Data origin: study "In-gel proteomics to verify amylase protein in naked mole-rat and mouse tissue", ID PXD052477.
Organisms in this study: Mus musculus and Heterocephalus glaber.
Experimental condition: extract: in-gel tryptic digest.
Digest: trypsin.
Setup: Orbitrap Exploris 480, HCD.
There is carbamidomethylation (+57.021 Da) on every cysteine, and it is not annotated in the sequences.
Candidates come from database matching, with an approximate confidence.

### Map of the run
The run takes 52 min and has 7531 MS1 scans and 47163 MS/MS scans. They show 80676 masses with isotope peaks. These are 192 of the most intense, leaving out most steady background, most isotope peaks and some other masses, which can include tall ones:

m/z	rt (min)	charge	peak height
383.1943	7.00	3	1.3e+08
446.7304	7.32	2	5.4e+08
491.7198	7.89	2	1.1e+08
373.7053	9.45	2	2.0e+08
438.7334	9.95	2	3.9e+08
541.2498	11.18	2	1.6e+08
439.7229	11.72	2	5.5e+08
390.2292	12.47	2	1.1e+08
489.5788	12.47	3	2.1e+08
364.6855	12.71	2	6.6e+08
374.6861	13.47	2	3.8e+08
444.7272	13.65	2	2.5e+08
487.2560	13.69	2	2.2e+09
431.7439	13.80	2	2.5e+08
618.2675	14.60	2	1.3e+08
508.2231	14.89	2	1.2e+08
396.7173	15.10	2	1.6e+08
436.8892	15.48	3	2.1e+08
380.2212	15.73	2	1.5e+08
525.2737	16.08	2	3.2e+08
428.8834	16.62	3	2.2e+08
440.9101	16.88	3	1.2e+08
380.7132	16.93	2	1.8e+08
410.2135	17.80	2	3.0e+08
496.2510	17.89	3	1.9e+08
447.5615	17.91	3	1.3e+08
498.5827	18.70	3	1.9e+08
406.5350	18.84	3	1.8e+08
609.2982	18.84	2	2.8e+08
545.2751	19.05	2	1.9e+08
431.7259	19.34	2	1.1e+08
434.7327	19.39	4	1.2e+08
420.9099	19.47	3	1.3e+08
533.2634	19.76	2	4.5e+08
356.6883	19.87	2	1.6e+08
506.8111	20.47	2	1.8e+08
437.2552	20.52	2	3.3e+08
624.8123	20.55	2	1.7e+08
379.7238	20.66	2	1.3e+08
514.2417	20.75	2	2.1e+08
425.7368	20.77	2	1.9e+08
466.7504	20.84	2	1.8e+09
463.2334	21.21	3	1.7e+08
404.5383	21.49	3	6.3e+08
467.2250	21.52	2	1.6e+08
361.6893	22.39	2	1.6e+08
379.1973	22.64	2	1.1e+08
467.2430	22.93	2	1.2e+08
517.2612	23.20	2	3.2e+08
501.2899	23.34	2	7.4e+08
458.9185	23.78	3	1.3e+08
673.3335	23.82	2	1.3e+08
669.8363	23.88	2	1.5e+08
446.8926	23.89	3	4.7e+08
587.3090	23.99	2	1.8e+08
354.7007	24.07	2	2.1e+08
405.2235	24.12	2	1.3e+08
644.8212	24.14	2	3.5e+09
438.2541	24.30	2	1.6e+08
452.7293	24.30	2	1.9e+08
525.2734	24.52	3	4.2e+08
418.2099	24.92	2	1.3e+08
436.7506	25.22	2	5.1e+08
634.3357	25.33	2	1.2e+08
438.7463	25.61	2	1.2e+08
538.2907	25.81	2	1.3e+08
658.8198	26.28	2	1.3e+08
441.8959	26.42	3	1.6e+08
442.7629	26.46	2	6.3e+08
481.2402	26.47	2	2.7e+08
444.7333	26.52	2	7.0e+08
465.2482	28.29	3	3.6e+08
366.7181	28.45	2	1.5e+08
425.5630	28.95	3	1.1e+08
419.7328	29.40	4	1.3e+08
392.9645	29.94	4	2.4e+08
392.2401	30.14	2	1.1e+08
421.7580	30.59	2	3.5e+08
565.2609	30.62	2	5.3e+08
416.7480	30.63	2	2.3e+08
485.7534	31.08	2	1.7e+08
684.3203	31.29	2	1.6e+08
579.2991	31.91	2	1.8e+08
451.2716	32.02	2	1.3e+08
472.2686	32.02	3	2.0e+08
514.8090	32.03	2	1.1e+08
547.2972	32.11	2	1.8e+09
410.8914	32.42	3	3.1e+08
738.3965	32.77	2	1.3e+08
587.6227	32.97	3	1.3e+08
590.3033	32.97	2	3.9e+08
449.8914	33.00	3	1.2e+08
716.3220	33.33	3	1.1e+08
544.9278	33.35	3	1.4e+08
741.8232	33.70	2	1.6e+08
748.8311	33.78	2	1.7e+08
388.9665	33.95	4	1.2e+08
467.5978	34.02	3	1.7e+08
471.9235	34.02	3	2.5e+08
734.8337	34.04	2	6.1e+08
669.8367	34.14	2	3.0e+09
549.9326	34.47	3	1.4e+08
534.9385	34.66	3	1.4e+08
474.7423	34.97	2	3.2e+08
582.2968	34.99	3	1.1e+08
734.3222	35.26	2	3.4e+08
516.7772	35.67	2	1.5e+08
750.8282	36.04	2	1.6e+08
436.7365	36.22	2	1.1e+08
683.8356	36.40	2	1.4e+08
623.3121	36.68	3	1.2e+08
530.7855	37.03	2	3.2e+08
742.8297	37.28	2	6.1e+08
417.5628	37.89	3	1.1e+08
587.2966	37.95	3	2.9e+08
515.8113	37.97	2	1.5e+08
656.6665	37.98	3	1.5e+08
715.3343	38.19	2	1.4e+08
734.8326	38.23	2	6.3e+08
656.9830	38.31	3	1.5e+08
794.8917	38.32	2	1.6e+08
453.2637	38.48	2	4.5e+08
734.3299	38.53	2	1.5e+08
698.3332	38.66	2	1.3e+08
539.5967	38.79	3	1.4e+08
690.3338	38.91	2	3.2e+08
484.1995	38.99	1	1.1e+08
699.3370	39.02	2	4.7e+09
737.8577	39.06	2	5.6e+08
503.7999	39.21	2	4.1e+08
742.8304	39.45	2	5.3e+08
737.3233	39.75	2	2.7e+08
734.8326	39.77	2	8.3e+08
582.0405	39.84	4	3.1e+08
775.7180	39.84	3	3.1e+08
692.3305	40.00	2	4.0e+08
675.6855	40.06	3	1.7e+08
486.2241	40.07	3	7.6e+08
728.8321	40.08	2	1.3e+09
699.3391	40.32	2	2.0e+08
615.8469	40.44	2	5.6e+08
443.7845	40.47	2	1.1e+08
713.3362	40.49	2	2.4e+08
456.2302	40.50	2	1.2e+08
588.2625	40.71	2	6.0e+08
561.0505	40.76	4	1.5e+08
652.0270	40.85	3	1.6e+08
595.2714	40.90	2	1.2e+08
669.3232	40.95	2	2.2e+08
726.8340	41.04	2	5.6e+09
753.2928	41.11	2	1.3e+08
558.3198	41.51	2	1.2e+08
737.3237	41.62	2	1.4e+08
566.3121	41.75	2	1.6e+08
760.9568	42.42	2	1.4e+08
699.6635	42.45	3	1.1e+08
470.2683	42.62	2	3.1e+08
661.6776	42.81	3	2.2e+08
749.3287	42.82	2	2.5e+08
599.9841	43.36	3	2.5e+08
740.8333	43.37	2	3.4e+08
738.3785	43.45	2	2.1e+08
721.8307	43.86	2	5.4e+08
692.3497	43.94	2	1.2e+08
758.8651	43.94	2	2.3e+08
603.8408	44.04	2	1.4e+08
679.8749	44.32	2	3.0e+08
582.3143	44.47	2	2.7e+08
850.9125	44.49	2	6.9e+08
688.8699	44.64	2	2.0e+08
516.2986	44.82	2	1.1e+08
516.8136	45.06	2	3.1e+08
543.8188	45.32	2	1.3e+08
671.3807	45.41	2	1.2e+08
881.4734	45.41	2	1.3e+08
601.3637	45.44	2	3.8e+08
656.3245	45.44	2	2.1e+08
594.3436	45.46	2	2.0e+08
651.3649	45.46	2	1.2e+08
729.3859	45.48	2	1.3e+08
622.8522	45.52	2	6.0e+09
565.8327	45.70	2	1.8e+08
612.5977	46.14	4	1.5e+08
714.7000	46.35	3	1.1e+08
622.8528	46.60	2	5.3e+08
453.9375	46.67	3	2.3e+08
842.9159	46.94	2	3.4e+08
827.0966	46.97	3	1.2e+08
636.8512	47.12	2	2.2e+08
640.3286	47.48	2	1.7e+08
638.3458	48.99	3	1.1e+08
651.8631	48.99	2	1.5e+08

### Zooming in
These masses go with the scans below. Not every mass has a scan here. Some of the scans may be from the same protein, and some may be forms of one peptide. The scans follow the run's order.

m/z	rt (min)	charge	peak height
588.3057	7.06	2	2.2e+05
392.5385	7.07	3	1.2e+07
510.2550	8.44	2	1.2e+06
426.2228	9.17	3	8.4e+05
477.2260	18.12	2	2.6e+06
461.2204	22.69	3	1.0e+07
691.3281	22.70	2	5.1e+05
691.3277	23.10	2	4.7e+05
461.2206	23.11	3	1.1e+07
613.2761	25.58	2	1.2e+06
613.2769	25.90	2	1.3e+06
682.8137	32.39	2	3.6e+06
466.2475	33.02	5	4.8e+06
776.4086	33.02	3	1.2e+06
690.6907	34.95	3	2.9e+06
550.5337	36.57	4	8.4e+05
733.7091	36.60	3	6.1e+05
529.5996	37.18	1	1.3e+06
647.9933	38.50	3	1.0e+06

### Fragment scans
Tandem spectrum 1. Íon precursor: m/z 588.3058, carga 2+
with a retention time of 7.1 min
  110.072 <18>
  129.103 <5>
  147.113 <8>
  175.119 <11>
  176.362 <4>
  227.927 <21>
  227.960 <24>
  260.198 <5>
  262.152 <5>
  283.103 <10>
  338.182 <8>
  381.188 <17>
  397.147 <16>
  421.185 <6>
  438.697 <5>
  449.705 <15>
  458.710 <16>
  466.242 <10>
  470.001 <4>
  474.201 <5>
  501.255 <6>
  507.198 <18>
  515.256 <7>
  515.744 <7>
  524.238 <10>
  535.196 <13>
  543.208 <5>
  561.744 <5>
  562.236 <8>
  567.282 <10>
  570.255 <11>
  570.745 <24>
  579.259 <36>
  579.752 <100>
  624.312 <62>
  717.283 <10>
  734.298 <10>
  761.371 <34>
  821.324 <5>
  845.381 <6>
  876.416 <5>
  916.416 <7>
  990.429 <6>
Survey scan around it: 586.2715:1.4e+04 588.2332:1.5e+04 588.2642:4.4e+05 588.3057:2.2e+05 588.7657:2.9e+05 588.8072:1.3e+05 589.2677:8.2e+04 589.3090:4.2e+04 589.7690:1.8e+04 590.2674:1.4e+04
Matches: {"RSDDNEKALK": "highly likely, 90%"}
Protein: Adenylate kinase 2, mitochondrial (AK2, G5B5K5, Heterocephalus glaber)
Fragment ions:
147.113 y1
260.198 y2
474.201 b4
717.283 b6
845.381 b7
916.416 b8
458.710 b8++
515.256 b9++
129.103 y1-H2O
501.255 y9-H2O++
449.705 b8-H2O++

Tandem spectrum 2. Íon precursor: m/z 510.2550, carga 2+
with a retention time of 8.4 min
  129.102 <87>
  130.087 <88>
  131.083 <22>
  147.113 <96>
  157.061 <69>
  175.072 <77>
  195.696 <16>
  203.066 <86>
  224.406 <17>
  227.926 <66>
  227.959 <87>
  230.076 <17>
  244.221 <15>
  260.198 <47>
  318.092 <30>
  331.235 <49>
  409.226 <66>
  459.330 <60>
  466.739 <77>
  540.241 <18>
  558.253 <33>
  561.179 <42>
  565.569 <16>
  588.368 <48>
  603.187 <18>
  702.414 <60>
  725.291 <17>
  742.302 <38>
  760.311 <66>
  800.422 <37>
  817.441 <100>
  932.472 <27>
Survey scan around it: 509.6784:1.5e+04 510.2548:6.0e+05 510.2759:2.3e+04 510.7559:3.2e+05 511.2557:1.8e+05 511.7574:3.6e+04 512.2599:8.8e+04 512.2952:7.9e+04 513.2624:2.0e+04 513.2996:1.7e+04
Against scan 1, this peptide measures about 156.10 Da lighter. The peaks in common include that scan's y1 and y2. Moved by the same mass: scan 1's b4 to 318.092 (b3 here), b6 to 561.179 (b5 here), b8 to 760.311 (b7 here).
Matches: {"SDDNEKALK": "almost certain, 99%"}
Protein: Adenylate kinase 2, mitochondrial (AK2, G5B5K5, Heterocephalus glaber)
Fragment ions:
147.113 y1
260.198 y2
331.235 y3
459.330 y4
588.368 y5
702.414 y6
817.441 y7
409.226 y7++
932.472 y8
466.739 y8++
203.066 b2
318.092 b3
561.179 b5
760.311 b7
129.102 y1-H2O
130.087 y1-NH3
800.422 y7-NH3
742.302 b7-H2O
175.072 a2
230.076 internal DN

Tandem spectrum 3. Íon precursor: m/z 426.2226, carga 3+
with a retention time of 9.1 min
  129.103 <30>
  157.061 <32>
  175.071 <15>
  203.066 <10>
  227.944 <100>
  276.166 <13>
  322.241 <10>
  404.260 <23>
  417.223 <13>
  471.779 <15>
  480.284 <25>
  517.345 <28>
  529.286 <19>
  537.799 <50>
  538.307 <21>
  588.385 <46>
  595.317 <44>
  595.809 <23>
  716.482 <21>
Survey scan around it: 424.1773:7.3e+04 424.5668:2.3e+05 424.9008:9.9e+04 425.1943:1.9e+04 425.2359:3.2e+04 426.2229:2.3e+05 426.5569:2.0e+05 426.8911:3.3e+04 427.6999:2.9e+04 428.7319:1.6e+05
Compared with scan 2, this peptide measures about 257.15 Da heavier. Recurring here: that scan's b2. Moved by the same mass, divided by the ion's charge: that scan's y1 to 404.260 (y3 here), y2 to 517.345 (y4 here), y3 to 588.385 (y5 here), y4 to 716.482 (y6 here), y7++ to 537.799 (y9++ here).
Matches: {"SDDNEKALKTR": "almost certain, 99%"}
Protein: Adenylate kinase 2, mitochondrial (AK2, G5B5K5, Heterocephalus glaber)
Fragment ions:
276.166 y2
404.260 y3
517.345 y4
588.385 y5
716.482 y6
480.284 y8++
537.799 y9++
595.317 y10++
203.066 b2
471.779 y8-NH3++
529.286 y9-NH3++
175.071 a2

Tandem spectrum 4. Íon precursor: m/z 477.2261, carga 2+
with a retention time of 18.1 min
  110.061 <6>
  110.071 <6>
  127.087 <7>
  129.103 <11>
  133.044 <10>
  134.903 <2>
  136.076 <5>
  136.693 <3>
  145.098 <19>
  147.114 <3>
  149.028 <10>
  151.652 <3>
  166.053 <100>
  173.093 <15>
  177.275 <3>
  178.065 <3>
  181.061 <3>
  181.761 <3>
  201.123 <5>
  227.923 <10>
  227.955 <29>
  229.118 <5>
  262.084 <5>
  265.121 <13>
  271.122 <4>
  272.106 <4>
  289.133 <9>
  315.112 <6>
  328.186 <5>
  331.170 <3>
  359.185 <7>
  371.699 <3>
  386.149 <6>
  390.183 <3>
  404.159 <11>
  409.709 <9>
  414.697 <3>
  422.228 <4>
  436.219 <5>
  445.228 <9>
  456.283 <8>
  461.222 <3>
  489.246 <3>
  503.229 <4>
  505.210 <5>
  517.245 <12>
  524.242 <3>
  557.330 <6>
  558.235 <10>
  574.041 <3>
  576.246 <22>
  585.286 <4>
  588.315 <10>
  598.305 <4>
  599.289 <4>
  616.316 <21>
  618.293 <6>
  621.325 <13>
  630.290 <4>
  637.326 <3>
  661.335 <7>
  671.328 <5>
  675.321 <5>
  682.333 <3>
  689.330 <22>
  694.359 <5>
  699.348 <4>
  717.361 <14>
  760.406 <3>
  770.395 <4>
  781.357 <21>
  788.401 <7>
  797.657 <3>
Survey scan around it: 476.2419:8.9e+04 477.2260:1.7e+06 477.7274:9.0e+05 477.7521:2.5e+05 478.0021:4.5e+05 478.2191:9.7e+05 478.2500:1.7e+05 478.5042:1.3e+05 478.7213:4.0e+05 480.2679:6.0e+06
Matches: {"ATCKDLVM(ox)": "almost certain, 99%"}
Protein: Adenylate kinase 2, mitochondrial (AK2, G5B5K5, Heterocephalus glaber)
Fragment ions:
166.053 y1
265.121 y2
621.325 y5
781.357 y6
173.093 b2
461.222 b4
576.246 b5
689.330 b6
788.401 b7
201.123 y2-CH4SO
557.330 y5-CH4SO
717.361 y6-CH4SO
315.112 b3-H2O
558.235 b5-H2O
671.328 b6-H2O
770.395 b7-H2O
145.098 a2
661.335 a6
760.406 a7
445.228 p-CH4SO++
229.118 internal DL
262.084 internal TC
289.133 internal CK
328.186 internal DLV
390.183 internal TCK
404.159 internal CKD
456.283 internal KDLV
505.210 internal TCKD
517.245 internal CKDL
133.044 Imm-C(cam)

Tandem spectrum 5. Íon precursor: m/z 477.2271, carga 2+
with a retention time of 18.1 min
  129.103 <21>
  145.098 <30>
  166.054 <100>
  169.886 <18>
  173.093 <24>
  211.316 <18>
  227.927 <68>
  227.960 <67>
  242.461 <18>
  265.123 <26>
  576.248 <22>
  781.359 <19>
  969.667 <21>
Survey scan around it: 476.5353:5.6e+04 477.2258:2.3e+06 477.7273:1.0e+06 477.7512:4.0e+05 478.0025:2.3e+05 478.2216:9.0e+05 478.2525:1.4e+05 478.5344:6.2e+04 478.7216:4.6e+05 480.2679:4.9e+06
Same precursor as scan 4 and at about the same time. The peaks in common include scan 4's b2, b5, y1, y2 and y6.
Matches: {"ATCKDLVM(ox)": "almost certain, 99%"}
Protein: Adenylate kinase 2, mitochondrial (AK2, G5B5K5, Heterocephalus glaber)
Fragment ions:
166.054 y1
265.123 y2
781.359 y6
173.093 b2
576.248 b5
145.098 a2

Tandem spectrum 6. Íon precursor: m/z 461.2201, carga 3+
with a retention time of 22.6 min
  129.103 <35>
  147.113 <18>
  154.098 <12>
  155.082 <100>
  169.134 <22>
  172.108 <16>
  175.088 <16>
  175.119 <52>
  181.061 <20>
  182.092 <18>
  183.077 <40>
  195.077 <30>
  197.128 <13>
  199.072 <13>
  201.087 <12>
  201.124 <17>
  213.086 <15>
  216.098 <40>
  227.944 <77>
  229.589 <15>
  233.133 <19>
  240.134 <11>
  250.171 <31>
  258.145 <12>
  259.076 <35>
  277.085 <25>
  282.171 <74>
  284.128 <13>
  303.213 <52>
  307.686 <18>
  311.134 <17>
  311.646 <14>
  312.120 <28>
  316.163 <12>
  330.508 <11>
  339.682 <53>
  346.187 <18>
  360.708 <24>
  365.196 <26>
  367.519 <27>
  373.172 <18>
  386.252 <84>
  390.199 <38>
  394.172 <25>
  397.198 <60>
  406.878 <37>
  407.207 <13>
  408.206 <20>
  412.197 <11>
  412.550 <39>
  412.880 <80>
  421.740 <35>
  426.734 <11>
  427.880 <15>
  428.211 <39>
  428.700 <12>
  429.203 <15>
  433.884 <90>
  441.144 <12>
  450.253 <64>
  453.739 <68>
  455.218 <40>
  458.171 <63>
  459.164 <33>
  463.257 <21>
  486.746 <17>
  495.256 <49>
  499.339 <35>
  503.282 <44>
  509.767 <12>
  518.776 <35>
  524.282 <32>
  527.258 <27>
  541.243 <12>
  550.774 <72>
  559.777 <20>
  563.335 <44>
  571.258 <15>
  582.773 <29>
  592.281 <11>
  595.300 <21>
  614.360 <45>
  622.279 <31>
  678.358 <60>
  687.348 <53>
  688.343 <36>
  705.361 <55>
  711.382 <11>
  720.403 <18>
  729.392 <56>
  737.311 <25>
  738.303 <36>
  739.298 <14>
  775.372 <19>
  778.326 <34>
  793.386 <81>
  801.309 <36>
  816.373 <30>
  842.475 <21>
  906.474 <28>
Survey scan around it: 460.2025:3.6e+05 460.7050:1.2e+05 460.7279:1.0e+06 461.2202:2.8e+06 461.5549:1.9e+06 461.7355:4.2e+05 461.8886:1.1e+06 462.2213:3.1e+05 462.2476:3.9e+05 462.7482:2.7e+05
Matches: {"QAEM(ox)LDDLM(ox)KR": "almost certain, 99%"}
Protein: Adenylate kinase 2, mitochondrial (AK2, G5B5K5, Heterocephalus glaber)
Fragment ions:
175.119 y1
303.213 y2
450.253 y3
563.335 y4
282.171 y4++
678.358 y5
339.682 y5++
793.386 y6
397.198 y6++
906.474 y7
453.739 y7++
527.258 y8++
386.252 y3-CH4SO
499.339 y4-CH4SO
250.171 y4-CH4SO++
614.360 y5-CH4SO
307.686 y5-CH4SO++
729.392 y6-CH4SO
775.372 y6-H2O
365.196 y6-CH4SO++
842.475 y7-CH4SO
421.740 y7-CH4SO++
495.256 y8-CH4SO++
582.773 y9-H2O++
182.092 b2-H2O
183.077 b2-NH3
311.134 b3-H2O
312.120 b3-NH3
458.171 b4-H2O
571.258 b5-H2O
801.309 b7-H2O
172.108 a2
455.218 p-H2O+++

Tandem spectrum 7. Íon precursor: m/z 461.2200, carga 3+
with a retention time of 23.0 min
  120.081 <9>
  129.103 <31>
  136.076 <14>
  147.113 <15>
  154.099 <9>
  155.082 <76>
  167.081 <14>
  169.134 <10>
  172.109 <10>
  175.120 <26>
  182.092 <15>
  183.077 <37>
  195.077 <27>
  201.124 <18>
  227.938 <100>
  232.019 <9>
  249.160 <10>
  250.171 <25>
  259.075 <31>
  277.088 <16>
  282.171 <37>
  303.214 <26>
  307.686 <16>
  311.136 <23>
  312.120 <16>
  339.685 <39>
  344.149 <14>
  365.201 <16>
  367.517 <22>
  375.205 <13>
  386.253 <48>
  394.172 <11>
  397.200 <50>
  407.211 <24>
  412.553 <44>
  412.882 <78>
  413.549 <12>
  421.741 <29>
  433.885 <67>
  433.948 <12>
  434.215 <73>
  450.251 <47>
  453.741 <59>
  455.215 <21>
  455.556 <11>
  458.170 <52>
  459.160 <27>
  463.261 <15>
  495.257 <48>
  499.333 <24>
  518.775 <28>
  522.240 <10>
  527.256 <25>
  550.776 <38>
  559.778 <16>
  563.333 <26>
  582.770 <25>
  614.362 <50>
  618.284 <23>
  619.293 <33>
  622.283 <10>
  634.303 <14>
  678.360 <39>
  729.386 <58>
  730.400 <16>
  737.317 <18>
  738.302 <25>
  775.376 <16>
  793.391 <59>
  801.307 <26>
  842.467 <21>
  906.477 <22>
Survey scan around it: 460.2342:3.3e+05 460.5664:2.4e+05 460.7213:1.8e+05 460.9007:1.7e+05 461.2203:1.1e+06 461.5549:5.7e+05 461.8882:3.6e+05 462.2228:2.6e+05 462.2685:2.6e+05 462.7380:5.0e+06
Same precursor as scan 6 and at about the same time. The peaks in common include that scan's y4++, y5, y5++, y6, y6++, y7, y7++ and y8++.
Matches: {"QAEM(ox)LDDLM(ox)KR": "almost certain, 99%"}
Protein: Adenylate kinase 2, mitochondrial (AK2, G5B5K5, Heterocephalus glaber)
Fragment ions:
175.120 y1
303.214 y2
450.251 y3
563.333 y4
282.171 y4++
678.360 y5
339.685 y5++
793.391 y6
397.200 y6++
906.477 y7
453.741 y7++
527.256 y8++
386.253 y3-CH4SO
499.333 y4-CH4SO
250.171 y4-CH4SO++
614.362 y5-CH4SO
307.686 y5-CH4SO++
775.376 y6-H2O
365.201 y6-CH4SO++
421.741 y7-CH4SO++
495.257 y8-CH4SO++
582.770 y9-H2O++
618.284 y10-H2O++
182.092 b2-H2O
183.077 b2-NH3
311.136 b3-H2O
312.120 b3-NH3
458.170 b4-H2O
459.160 b4-NH3
801.307 b7-H2O
172.109 a2
455.215 p-H2O+++
344.149 internal LDD

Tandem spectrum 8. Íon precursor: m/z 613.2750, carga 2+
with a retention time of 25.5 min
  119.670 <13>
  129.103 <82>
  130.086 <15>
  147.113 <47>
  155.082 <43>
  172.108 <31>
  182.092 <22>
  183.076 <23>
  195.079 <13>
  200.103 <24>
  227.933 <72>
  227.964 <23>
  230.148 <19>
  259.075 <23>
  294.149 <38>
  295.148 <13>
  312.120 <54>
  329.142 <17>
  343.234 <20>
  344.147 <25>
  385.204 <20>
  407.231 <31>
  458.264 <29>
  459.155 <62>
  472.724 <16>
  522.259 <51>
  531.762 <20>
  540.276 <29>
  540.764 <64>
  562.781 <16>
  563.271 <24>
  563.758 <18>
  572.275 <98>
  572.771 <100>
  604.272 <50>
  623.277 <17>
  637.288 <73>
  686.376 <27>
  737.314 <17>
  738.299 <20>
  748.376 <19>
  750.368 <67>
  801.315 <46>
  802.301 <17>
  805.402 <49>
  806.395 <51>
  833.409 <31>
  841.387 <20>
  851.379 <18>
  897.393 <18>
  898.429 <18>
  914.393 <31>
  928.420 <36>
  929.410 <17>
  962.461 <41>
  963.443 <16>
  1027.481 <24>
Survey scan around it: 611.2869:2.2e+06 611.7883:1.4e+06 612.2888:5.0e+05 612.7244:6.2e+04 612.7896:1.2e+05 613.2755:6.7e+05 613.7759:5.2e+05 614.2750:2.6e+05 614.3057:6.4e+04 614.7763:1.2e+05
Relative to scan 7, the neutral mass is about 156.10 Da lighter. Shifted by that mass: that scan's y2 to 147.113 (y1 here), y3 to 294.149 (y2 here), y4 to 407.231 (y3 here), y5 to 522.259 (y4 here), y6 to 637.288 (y5 here).
Matches: {"QAEM(ox)LDDLM(ox)K": "almost certain, 99%"}
Protein: Adenylate kinase 2, mitochondrial (AK2, G5B5K5, Heterocephalus glaber)
Fragment ions:
147.113 y1
294.149 y2
407.231 y3
522.259 y4
637.288 y5
750.368 y6
897.393 y7
200.103 b2
329.142 b3
129.103 y1-H2O
130.086 y1-NH3
230.148 y2-CH4SO
343.234 y3-CH4SO
458.264 y4-CH4SO
686.376 y6-CH4SO
833.409 y7-CH4SO
182.092 b2-H2O
183.076 b2-NH3
312.120 b3-NH3
459.155 b4-NH3
801.315 b7-H2O
802.301 b7-NH3
914.393 b8-H2O
172.108 a2
604.272 p-H2O++
344.147 internal LDD

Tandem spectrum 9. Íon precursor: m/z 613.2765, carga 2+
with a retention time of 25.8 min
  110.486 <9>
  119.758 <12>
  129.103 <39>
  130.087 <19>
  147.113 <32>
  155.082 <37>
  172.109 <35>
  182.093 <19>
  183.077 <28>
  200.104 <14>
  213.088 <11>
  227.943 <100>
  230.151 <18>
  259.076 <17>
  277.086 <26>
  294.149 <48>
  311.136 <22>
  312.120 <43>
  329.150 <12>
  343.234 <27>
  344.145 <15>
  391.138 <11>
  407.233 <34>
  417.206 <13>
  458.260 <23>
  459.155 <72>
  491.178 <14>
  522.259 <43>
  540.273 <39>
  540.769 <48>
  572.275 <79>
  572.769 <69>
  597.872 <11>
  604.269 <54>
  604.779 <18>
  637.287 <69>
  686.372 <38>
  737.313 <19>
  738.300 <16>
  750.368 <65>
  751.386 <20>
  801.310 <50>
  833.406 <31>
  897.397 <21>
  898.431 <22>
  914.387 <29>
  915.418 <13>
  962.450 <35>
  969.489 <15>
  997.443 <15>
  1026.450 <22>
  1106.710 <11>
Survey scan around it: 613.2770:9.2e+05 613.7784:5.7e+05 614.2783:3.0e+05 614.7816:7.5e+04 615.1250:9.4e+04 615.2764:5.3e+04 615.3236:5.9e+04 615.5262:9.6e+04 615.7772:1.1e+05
The same precursor as scan 8 and at about the same time. Shared peaks include scan 8's b3, y1, y2, y3, y4, y5, y6 and y7.
Matches: {"QAEM(ox)LDDLM(ox)K": "almost certain, 99%"}
Protein: Adenylate kinase 2, mitochondrial (AK2, G5B5K5, Heterocephalus glaber)
Fragment ions:
147.113 y1
294.149 y2
407.233 y3
522.259 y4
637.287 y5
750.368 y6
897.397 y7
1026.450 y8
200.104 b2
329.150 b3
129.103 y1-H2O
130.087 y1-NH3
230.151 y2-CH4SO
343.234 y3-CH4SO
458.260 y4-CH4SO
686.372 y6-CH4SO
833.406 y7-CH4SO
962.450 y8-CH4SO
182.093 b2-H2O
183.077 b2-NH3
311.136 b3-H2O
312.120 b3-NH3
459.155 b4-NH3
801.310 b7-H2O
914.387 b8-H2O
172.109 a2
604.269 p-H2O++
259.076 internal EM(ox)-H2O
277.086 internal EM(ox)
344.145 internal LDD

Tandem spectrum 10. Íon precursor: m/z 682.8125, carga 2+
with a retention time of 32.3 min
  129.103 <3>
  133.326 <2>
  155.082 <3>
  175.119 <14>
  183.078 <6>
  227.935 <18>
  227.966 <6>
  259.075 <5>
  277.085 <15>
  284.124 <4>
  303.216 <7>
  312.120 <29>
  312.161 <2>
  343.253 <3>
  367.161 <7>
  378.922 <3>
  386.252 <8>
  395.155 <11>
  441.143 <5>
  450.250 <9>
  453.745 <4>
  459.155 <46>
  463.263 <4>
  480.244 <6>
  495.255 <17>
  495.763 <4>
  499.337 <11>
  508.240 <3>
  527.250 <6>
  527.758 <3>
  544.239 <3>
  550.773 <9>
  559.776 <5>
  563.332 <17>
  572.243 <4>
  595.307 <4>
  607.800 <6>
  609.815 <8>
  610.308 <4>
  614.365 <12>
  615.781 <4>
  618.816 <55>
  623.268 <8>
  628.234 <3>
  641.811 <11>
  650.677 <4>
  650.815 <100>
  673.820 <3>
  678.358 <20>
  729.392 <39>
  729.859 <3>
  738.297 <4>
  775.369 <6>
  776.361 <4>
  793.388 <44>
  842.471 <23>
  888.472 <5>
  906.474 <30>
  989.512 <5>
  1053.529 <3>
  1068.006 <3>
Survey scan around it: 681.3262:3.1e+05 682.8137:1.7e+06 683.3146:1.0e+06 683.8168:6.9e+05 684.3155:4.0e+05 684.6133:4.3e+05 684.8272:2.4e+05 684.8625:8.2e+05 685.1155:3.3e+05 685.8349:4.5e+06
Against scan 7, the neutral mass is about 17.03 Da lighter. The peaks in common include that scan's y2, y3, y4, y5, y6, y7, y7++ and y8++.
Matches: {"(pyro)-QAEM(ox)LDDLM(ox)KR": "almost certain, 99%"}
Protein: Adenylate kinase 2, mitochondrial (AK2, G5B5K5, Heterocephalus glaber)
Fragment ions:
175.119 y1
303.216 y2
450.250 y3
563.332 y4
678.358 y5
793.388 y6
906.474 y7
453.745 y7++
527.250 y8++
183.078 b2
312.120 b3
459.155 b4
572.243 b5
386.252 y3-CH4SO
499.337 y4-CH4SO
614.365 y5-CH4SO
729.392 y6-CH4SO
775.369 y6-H2O
776.361 y6-NH3
842.471 y7-CH4SO
888.472 y7-H2O
989.512 y8-CH4SO
395.155 b4-CH4SO
441.143 b4-H2O
508.240 b5-CH4SO
623.268 b6-CH4SO
738.297 b7-CH4SO
155.082 a2
284.124 a3
650.815 p-CH4SO++
673.820 p-H2O++

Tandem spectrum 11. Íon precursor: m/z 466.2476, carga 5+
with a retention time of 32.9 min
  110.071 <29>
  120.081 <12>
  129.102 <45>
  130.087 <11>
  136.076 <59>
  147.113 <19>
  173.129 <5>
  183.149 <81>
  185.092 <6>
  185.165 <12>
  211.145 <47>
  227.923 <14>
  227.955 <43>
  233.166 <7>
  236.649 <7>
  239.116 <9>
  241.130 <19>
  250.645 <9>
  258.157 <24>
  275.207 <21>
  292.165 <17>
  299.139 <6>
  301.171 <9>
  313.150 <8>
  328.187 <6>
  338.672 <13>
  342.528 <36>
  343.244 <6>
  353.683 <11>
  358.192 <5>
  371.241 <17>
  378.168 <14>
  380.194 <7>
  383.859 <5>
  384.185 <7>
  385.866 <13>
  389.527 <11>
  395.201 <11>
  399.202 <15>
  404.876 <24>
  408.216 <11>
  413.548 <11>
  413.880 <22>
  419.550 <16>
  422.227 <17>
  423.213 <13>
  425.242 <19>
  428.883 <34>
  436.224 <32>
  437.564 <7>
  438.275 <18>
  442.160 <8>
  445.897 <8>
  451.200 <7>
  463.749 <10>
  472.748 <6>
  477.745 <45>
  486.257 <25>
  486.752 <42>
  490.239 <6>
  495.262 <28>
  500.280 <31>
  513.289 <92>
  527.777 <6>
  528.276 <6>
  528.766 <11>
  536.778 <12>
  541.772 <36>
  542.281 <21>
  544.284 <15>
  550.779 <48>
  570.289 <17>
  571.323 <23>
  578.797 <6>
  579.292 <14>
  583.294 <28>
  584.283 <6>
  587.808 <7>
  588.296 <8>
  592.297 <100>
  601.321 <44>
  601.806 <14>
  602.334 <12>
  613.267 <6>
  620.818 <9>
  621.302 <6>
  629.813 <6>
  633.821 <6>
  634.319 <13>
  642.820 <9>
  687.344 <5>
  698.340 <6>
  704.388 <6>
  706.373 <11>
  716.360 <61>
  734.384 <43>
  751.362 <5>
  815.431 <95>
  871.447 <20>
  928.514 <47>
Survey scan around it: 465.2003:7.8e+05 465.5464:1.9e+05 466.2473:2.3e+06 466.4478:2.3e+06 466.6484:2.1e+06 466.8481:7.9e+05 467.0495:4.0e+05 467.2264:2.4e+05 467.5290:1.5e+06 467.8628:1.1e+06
Matches: {"TRLEAYHTQTTPLVDYYKK": "almost certain, 99%"}
Protein: Adenylate kinase 2, mitochondrial (AK2, G5B5K5, Heterocephalus glaber)
Fragment ions:
147.113 y1
275.207 y2
438.275 y3
301.171 y4++
716.360 y5
815.431 y6
408.216 y6++
928.514 y7
513.289 y8++
342.528 y8+++
486.257 y12+++
258.157 b2
371.241 b3
500.280 b4
250.645 b4++
571.323 b5
734.384 b6
871.447 b7
436.224 b7++
486.752 b8++
550.779 b9++
129.102 y1-H2O
130.087 y1-NH3
241.130 b2-NH3
477.745 b8-H2O++
541.772 b9-H2O++
592.297 b10-H2O++
642.820 b11-H2O++
343.244 a3
183.149 internal PL-CO
211.145 internal PL
239.116 internal HT
292.165 internal YK
328.187 internal LVD
378.168 internal VDY
425.242 internal PLVD
442.160 internal DYY
751.362 internal PLVDYY
110.071 Imm-H
136.076 Imm-Y

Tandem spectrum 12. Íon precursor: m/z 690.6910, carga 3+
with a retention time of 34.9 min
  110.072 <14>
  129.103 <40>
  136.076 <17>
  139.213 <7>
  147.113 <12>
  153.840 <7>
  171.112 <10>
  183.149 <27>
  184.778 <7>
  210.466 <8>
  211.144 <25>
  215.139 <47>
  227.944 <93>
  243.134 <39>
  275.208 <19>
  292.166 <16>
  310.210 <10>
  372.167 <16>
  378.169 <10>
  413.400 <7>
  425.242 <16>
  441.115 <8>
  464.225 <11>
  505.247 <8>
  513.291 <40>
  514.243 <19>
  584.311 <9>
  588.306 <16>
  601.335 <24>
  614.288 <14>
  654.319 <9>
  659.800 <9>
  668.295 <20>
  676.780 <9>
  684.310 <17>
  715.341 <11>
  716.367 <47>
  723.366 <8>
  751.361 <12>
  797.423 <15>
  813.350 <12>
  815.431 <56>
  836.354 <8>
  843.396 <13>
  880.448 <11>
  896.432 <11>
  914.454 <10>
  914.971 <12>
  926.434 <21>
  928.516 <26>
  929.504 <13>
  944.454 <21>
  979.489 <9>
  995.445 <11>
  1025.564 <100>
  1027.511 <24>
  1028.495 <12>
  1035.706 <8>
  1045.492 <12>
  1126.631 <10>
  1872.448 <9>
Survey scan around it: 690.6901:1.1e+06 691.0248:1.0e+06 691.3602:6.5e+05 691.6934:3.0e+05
Compared with scan 11, this peptide measures about 257.15 Da lighter. The peaks in common include that scan's y1, y2, y5, y6, y7 and y8++. Moved by the same mass: scan 11's b4 to 243.134 (b2 here), b7 to 614.288 (b5 here).
Matches: {"LEAYHTQTTPLVDYYKK": "almost certain, 99%"}
Protein: Adenylate kinase 2, mitochondrial (AK2, G5B5K5, Heterocephalus glaber)
Fragment ions:
147.113 y1
275.208 y2
601.335 y4
716.367 y5
815.431 y6
928.516 y7
1025.564 y8
513.291 y8++
1126.631 y9
797.423 y13++
914.454 y15++
243.134 b2
614.288 b5
715.341 b6
843.396 b7
944.454 b8
1045.492 b9
129.103 y1-H2O
584.311 y4-NH3
926.434 b8-H2O
514.243 b9-H2O++
215.139 a2
183.149 internal PL-CO
211.144 internal PL
292.166 internal YK
372.167 internal AYH
378.169 internal VDY
425.242 internal PLVD
588.306 internal PLVDY
110.072 Imm-H
136.076 Imm-Y

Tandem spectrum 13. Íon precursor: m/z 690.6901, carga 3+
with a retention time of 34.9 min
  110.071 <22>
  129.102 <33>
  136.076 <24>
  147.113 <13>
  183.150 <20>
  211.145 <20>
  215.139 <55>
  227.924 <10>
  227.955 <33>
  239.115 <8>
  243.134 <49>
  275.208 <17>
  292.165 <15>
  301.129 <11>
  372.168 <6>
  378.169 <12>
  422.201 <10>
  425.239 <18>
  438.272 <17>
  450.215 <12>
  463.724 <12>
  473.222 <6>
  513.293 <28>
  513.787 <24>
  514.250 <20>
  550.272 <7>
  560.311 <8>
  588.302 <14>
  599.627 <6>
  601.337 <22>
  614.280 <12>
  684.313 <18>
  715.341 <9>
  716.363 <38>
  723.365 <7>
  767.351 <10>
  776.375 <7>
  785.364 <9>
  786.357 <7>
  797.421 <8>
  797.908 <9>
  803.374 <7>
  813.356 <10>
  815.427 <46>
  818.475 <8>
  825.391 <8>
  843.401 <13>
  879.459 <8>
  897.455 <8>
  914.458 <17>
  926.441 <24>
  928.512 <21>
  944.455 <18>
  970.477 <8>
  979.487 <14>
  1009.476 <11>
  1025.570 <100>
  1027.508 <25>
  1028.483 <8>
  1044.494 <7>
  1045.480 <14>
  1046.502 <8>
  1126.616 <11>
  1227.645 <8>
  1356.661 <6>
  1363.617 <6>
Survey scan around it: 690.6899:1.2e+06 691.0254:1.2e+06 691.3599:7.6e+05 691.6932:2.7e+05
Same precursor as scan 12 and at about the same time. Recurring here: scan 12's y5, y6, y7, y8, y8++, y9, y13++ and y15++.
Matches: {"LEAYHTQTTPLVDYYKK": "almost certain, 99%"}
Protein: Adenylate kinase 2, mitochondrial (AK2, G5B5K5, Heterocephalus glaber)
Fragment ions:
147.113 y1
275.208 y2
438.272 y3
601.337 y4
716.363 y5
815.427 y6
928.512 y7
1025.570 y8
513.293 y8++
1126.616 y9
1227.645 y10
797.421 y13++
914.458 y15++
243.134 b2
715.341 b6
843.401 b7
422.201 b7++
944.455 b8
1045.480 b9
129.102 y1-H2O
970.477 y16-NH3++
825.391 b7-H2O
926.441 b8-H2O
463.724 b8-H2O++
1028.483 b9-NH3
514.250 b9-H2O++
215.139 a2
183.150 internal PL-CO
211.145 internal PL
239.115 internal HT
292.165 internal YK
301.129 internal YH
372.168 internal AYH
378.169 internal VDY
425.239 internal PLVD
588.302 internal PLVDY
110.071 Imm-H
136.076 Imm-Y

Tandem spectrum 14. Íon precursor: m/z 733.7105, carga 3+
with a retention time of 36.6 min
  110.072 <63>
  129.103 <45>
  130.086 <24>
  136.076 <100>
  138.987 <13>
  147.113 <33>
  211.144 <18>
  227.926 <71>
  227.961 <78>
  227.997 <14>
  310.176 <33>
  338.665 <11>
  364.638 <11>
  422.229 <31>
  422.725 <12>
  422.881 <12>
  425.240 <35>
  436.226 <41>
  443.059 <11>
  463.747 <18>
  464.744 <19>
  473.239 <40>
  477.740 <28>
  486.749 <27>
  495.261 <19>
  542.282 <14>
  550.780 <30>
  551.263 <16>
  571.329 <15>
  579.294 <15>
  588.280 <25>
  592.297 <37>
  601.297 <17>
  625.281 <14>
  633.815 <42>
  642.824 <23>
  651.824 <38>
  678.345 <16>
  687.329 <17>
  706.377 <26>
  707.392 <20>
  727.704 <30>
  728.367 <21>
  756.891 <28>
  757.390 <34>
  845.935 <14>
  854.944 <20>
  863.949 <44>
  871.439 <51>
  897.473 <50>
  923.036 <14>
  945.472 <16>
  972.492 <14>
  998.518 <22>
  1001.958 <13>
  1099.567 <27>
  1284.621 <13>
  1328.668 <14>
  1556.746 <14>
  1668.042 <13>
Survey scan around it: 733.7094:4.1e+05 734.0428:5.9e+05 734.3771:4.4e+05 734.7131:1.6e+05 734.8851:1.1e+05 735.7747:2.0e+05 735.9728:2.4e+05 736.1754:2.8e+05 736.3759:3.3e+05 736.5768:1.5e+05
Against scan 11, this peptide measures about 128.09 Da lighter. Shared peaks include scan 11's b5, b7, b7++, b8++, b9++ and y1. Moved by the same mass: scan 11's y3 to 310.176 (y2 here), y6 to 687.329 (y5 here).
Matches: {"TRLEAYHTQTTPLVDYYK": "almost certain, 99%"}
Protein: Adenylate kinase 2, mitochondrial (AK2, G5B5K5, Heterocephalus glaber)
Fragment ions:
147.113 y1
310.176 y2
473.239 y3
687.329 y5
897.473 y7
998.518 y8
1099.567 y9
1328.668 y11
571.329 b5
871.439 b7
436.226 b7++
972.492 b8
486.749 b8++
550.780 b9++
601.297 b10++
651.824 b11++
756.891 b13++
863.949 b15++
945.472 b16++
129.103 y1-H2O
130.086 y1-NH3
477.740 b8-H2O++
592.297 b10-H2O++
1284.621 b11-H2O
642.824 b11-H2O++
854.944 b15-H2O++
727.704 p-H2O+++
211.144 internal PL
425.240 internal PLVD
110.072 Imm-H
136.076 Imm-Y
757.390 b13++ 13C

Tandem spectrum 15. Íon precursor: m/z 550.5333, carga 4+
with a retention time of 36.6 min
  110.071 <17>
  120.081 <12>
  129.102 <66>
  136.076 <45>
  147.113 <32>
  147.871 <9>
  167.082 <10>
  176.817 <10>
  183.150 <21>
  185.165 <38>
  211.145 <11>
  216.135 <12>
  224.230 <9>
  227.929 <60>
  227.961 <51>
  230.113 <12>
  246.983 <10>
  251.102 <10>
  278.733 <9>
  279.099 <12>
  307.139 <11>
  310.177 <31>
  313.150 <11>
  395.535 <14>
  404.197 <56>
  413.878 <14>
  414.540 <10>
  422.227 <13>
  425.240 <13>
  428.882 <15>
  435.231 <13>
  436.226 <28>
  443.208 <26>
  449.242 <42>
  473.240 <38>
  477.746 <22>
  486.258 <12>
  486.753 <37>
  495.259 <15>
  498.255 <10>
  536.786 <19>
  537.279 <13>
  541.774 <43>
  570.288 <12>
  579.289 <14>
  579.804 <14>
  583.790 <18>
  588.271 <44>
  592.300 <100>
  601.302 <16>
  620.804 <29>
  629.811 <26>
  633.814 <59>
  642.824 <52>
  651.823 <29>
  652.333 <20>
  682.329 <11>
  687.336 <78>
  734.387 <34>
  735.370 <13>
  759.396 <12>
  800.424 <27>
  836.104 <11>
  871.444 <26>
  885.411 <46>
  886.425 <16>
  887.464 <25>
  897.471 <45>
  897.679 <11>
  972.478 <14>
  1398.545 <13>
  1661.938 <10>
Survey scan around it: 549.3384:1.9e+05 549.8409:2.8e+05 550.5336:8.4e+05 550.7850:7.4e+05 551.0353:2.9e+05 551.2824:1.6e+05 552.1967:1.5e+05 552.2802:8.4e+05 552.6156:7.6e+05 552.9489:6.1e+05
The same neutral mass as scan 14, at another charge and at about the same time. Recurring here: that scan's b8++, b10++, b11++, y1, y2, y3, y5 and y7.
Matches: {"TRLEAYHTQTTPLVDYYK": "almost certain, 99%"}
Protein: Adenylate kinase 2, mitochondrial (AK2, G5B5K5, Heterocephalus glaber)
Fragment ions:
147.113 y1
310.177 y2
473.240 y3
588.271 y4
687.336 y5
800.424 y6
897.471 y7
449.242 y7++
734.387 b6
871.444 b7
436.226 b7++
486.753 b8++
601.302 b10++
651.823 b11++
129.102 y1-H2O
477.746 b8-H2O++
541.774 b9-H2O++
592.300 b10-H2O++
642.824 b11-H2O++
183.150 internal PL-CO
211.145 internal PL
230.113 internal TQ
251.102 internal DY-CO
279.099 internal DY
425.240 internal PLVD
110.071 Imm-H
136.076 Imm-Y

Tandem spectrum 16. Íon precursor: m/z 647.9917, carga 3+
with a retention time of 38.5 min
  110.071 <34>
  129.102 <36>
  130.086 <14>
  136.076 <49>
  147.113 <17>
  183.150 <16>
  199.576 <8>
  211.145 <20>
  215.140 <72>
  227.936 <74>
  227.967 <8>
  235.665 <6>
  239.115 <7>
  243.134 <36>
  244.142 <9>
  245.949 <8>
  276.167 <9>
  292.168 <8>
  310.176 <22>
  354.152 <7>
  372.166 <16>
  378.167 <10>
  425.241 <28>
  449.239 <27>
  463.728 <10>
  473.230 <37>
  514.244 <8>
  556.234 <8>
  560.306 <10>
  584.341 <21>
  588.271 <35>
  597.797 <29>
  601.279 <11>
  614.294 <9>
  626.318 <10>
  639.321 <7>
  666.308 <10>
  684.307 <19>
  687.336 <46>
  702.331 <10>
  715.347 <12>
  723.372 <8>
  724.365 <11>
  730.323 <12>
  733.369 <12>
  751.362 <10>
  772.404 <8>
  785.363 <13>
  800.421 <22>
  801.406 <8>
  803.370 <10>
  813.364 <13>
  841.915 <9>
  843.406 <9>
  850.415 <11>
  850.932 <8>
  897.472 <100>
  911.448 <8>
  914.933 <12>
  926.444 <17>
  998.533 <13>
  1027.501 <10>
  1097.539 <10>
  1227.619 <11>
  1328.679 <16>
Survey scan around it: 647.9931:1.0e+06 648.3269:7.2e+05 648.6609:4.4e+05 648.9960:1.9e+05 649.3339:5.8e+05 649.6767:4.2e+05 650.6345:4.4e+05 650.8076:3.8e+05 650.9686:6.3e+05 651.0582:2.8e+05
Compared with scan 13, the neutral mass is about 128.10 Da lighter. Recurring here: that scan's b2, b6, b7 and y1. Shifted by that mass: that scan's y3 to 310.176 (y2 here), y5 to 588.271 (y4 here), y6 to 687.336 (y5 here), y7 to 800.421 (y6 here), y8 to 897.472 (y7 here).
Matches: {"LEAYHTQTTPLVDYYK": "almost certain, 99%"}
Protein: Adenylate kinase 2, mitochondrial (AK2, G5B5K5, Heterocephalus glaber)
Fragment ions:
147.113 y1
310.176 y2
588.271 y4
687.336 y5
800.421 y6
897.472 y7
449.239 y7++
998.533 y8
1227.619 y10
1328.679 y11
733.369 y12++
850.415 y14++
914.933 y15++
243.134 b2
614.294 b5
715.347 b6
843.406 b7
129.102 y1-H2O
130.086 y1-NH3
292.168 y2-H2O
724.365 y12-H2O++
841.915 y14-NH3++
926.444 b8-H2O
463.728 b8-H2O++
1027.501 b9-H2O
514.244 b9-H2O++
215.140 a2
183.150 internal PL-CO
211.145 internal PL
239.115 internal HT
372.166 internal AYH
378.167 internal VDY
425.241 internal PLVD
751.362 internal PLVDYY
110.071 Imm-H
136.076 Imm-Y

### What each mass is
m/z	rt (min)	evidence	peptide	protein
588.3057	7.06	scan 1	RSDDNEKALK	AK2
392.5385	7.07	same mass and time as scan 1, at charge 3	RSDDNEKALK	AK2
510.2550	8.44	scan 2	SDDNEKALK	AK2
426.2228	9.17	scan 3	SDDNEKALKTR	AK2
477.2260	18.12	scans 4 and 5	ATCKDLVM(ox)	AK2
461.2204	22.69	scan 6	QAEM(ox)LDDLM(ox)KR	AK2
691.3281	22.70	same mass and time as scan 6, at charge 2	QAEM(ox)LDDLM(ox)KR	AK2
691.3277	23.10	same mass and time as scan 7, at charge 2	QAEM(ox)LDDLM(ox)KR	AK2
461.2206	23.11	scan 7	QAEM(ox)LDDLM(ox)KR	AK2
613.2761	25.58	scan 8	QAEM(ox)LDDLM(ox)K	AK2
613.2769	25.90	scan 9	QAEM(ox)LDDLM(ox)K	AK2
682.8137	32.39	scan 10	(pyro)-QAEM(ox)LDDLM(ox)KR	AK2
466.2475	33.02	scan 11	TRLEAYHTQTTPLVDYYKK	AK2
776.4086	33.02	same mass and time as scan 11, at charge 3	TRLEAYHTQTTPLVDYYKK	AK2
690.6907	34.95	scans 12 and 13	LEAYHTQTTPLVDYYKK	AK2
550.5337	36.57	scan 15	TRLEAYHTQTTPLVDYYK	AK2
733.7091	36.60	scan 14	TRLEAYHTQTTPLVDYYK	AK2
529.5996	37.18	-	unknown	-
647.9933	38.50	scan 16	LEAYHTQTTPLVDYYK	AK2

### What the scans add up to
- Scans 1, 2, 3, 4, 5, 6, 7, 8, 9, 10, 11, 12, 13, 14, 15 and 16: 10 peptides of Adenylate kinase 2, mitochondrial (AK2, G5B5K5, Heterocephalus glaber). These scans cover residues 107-117, 175-203 and 230-237 of its 239 residues.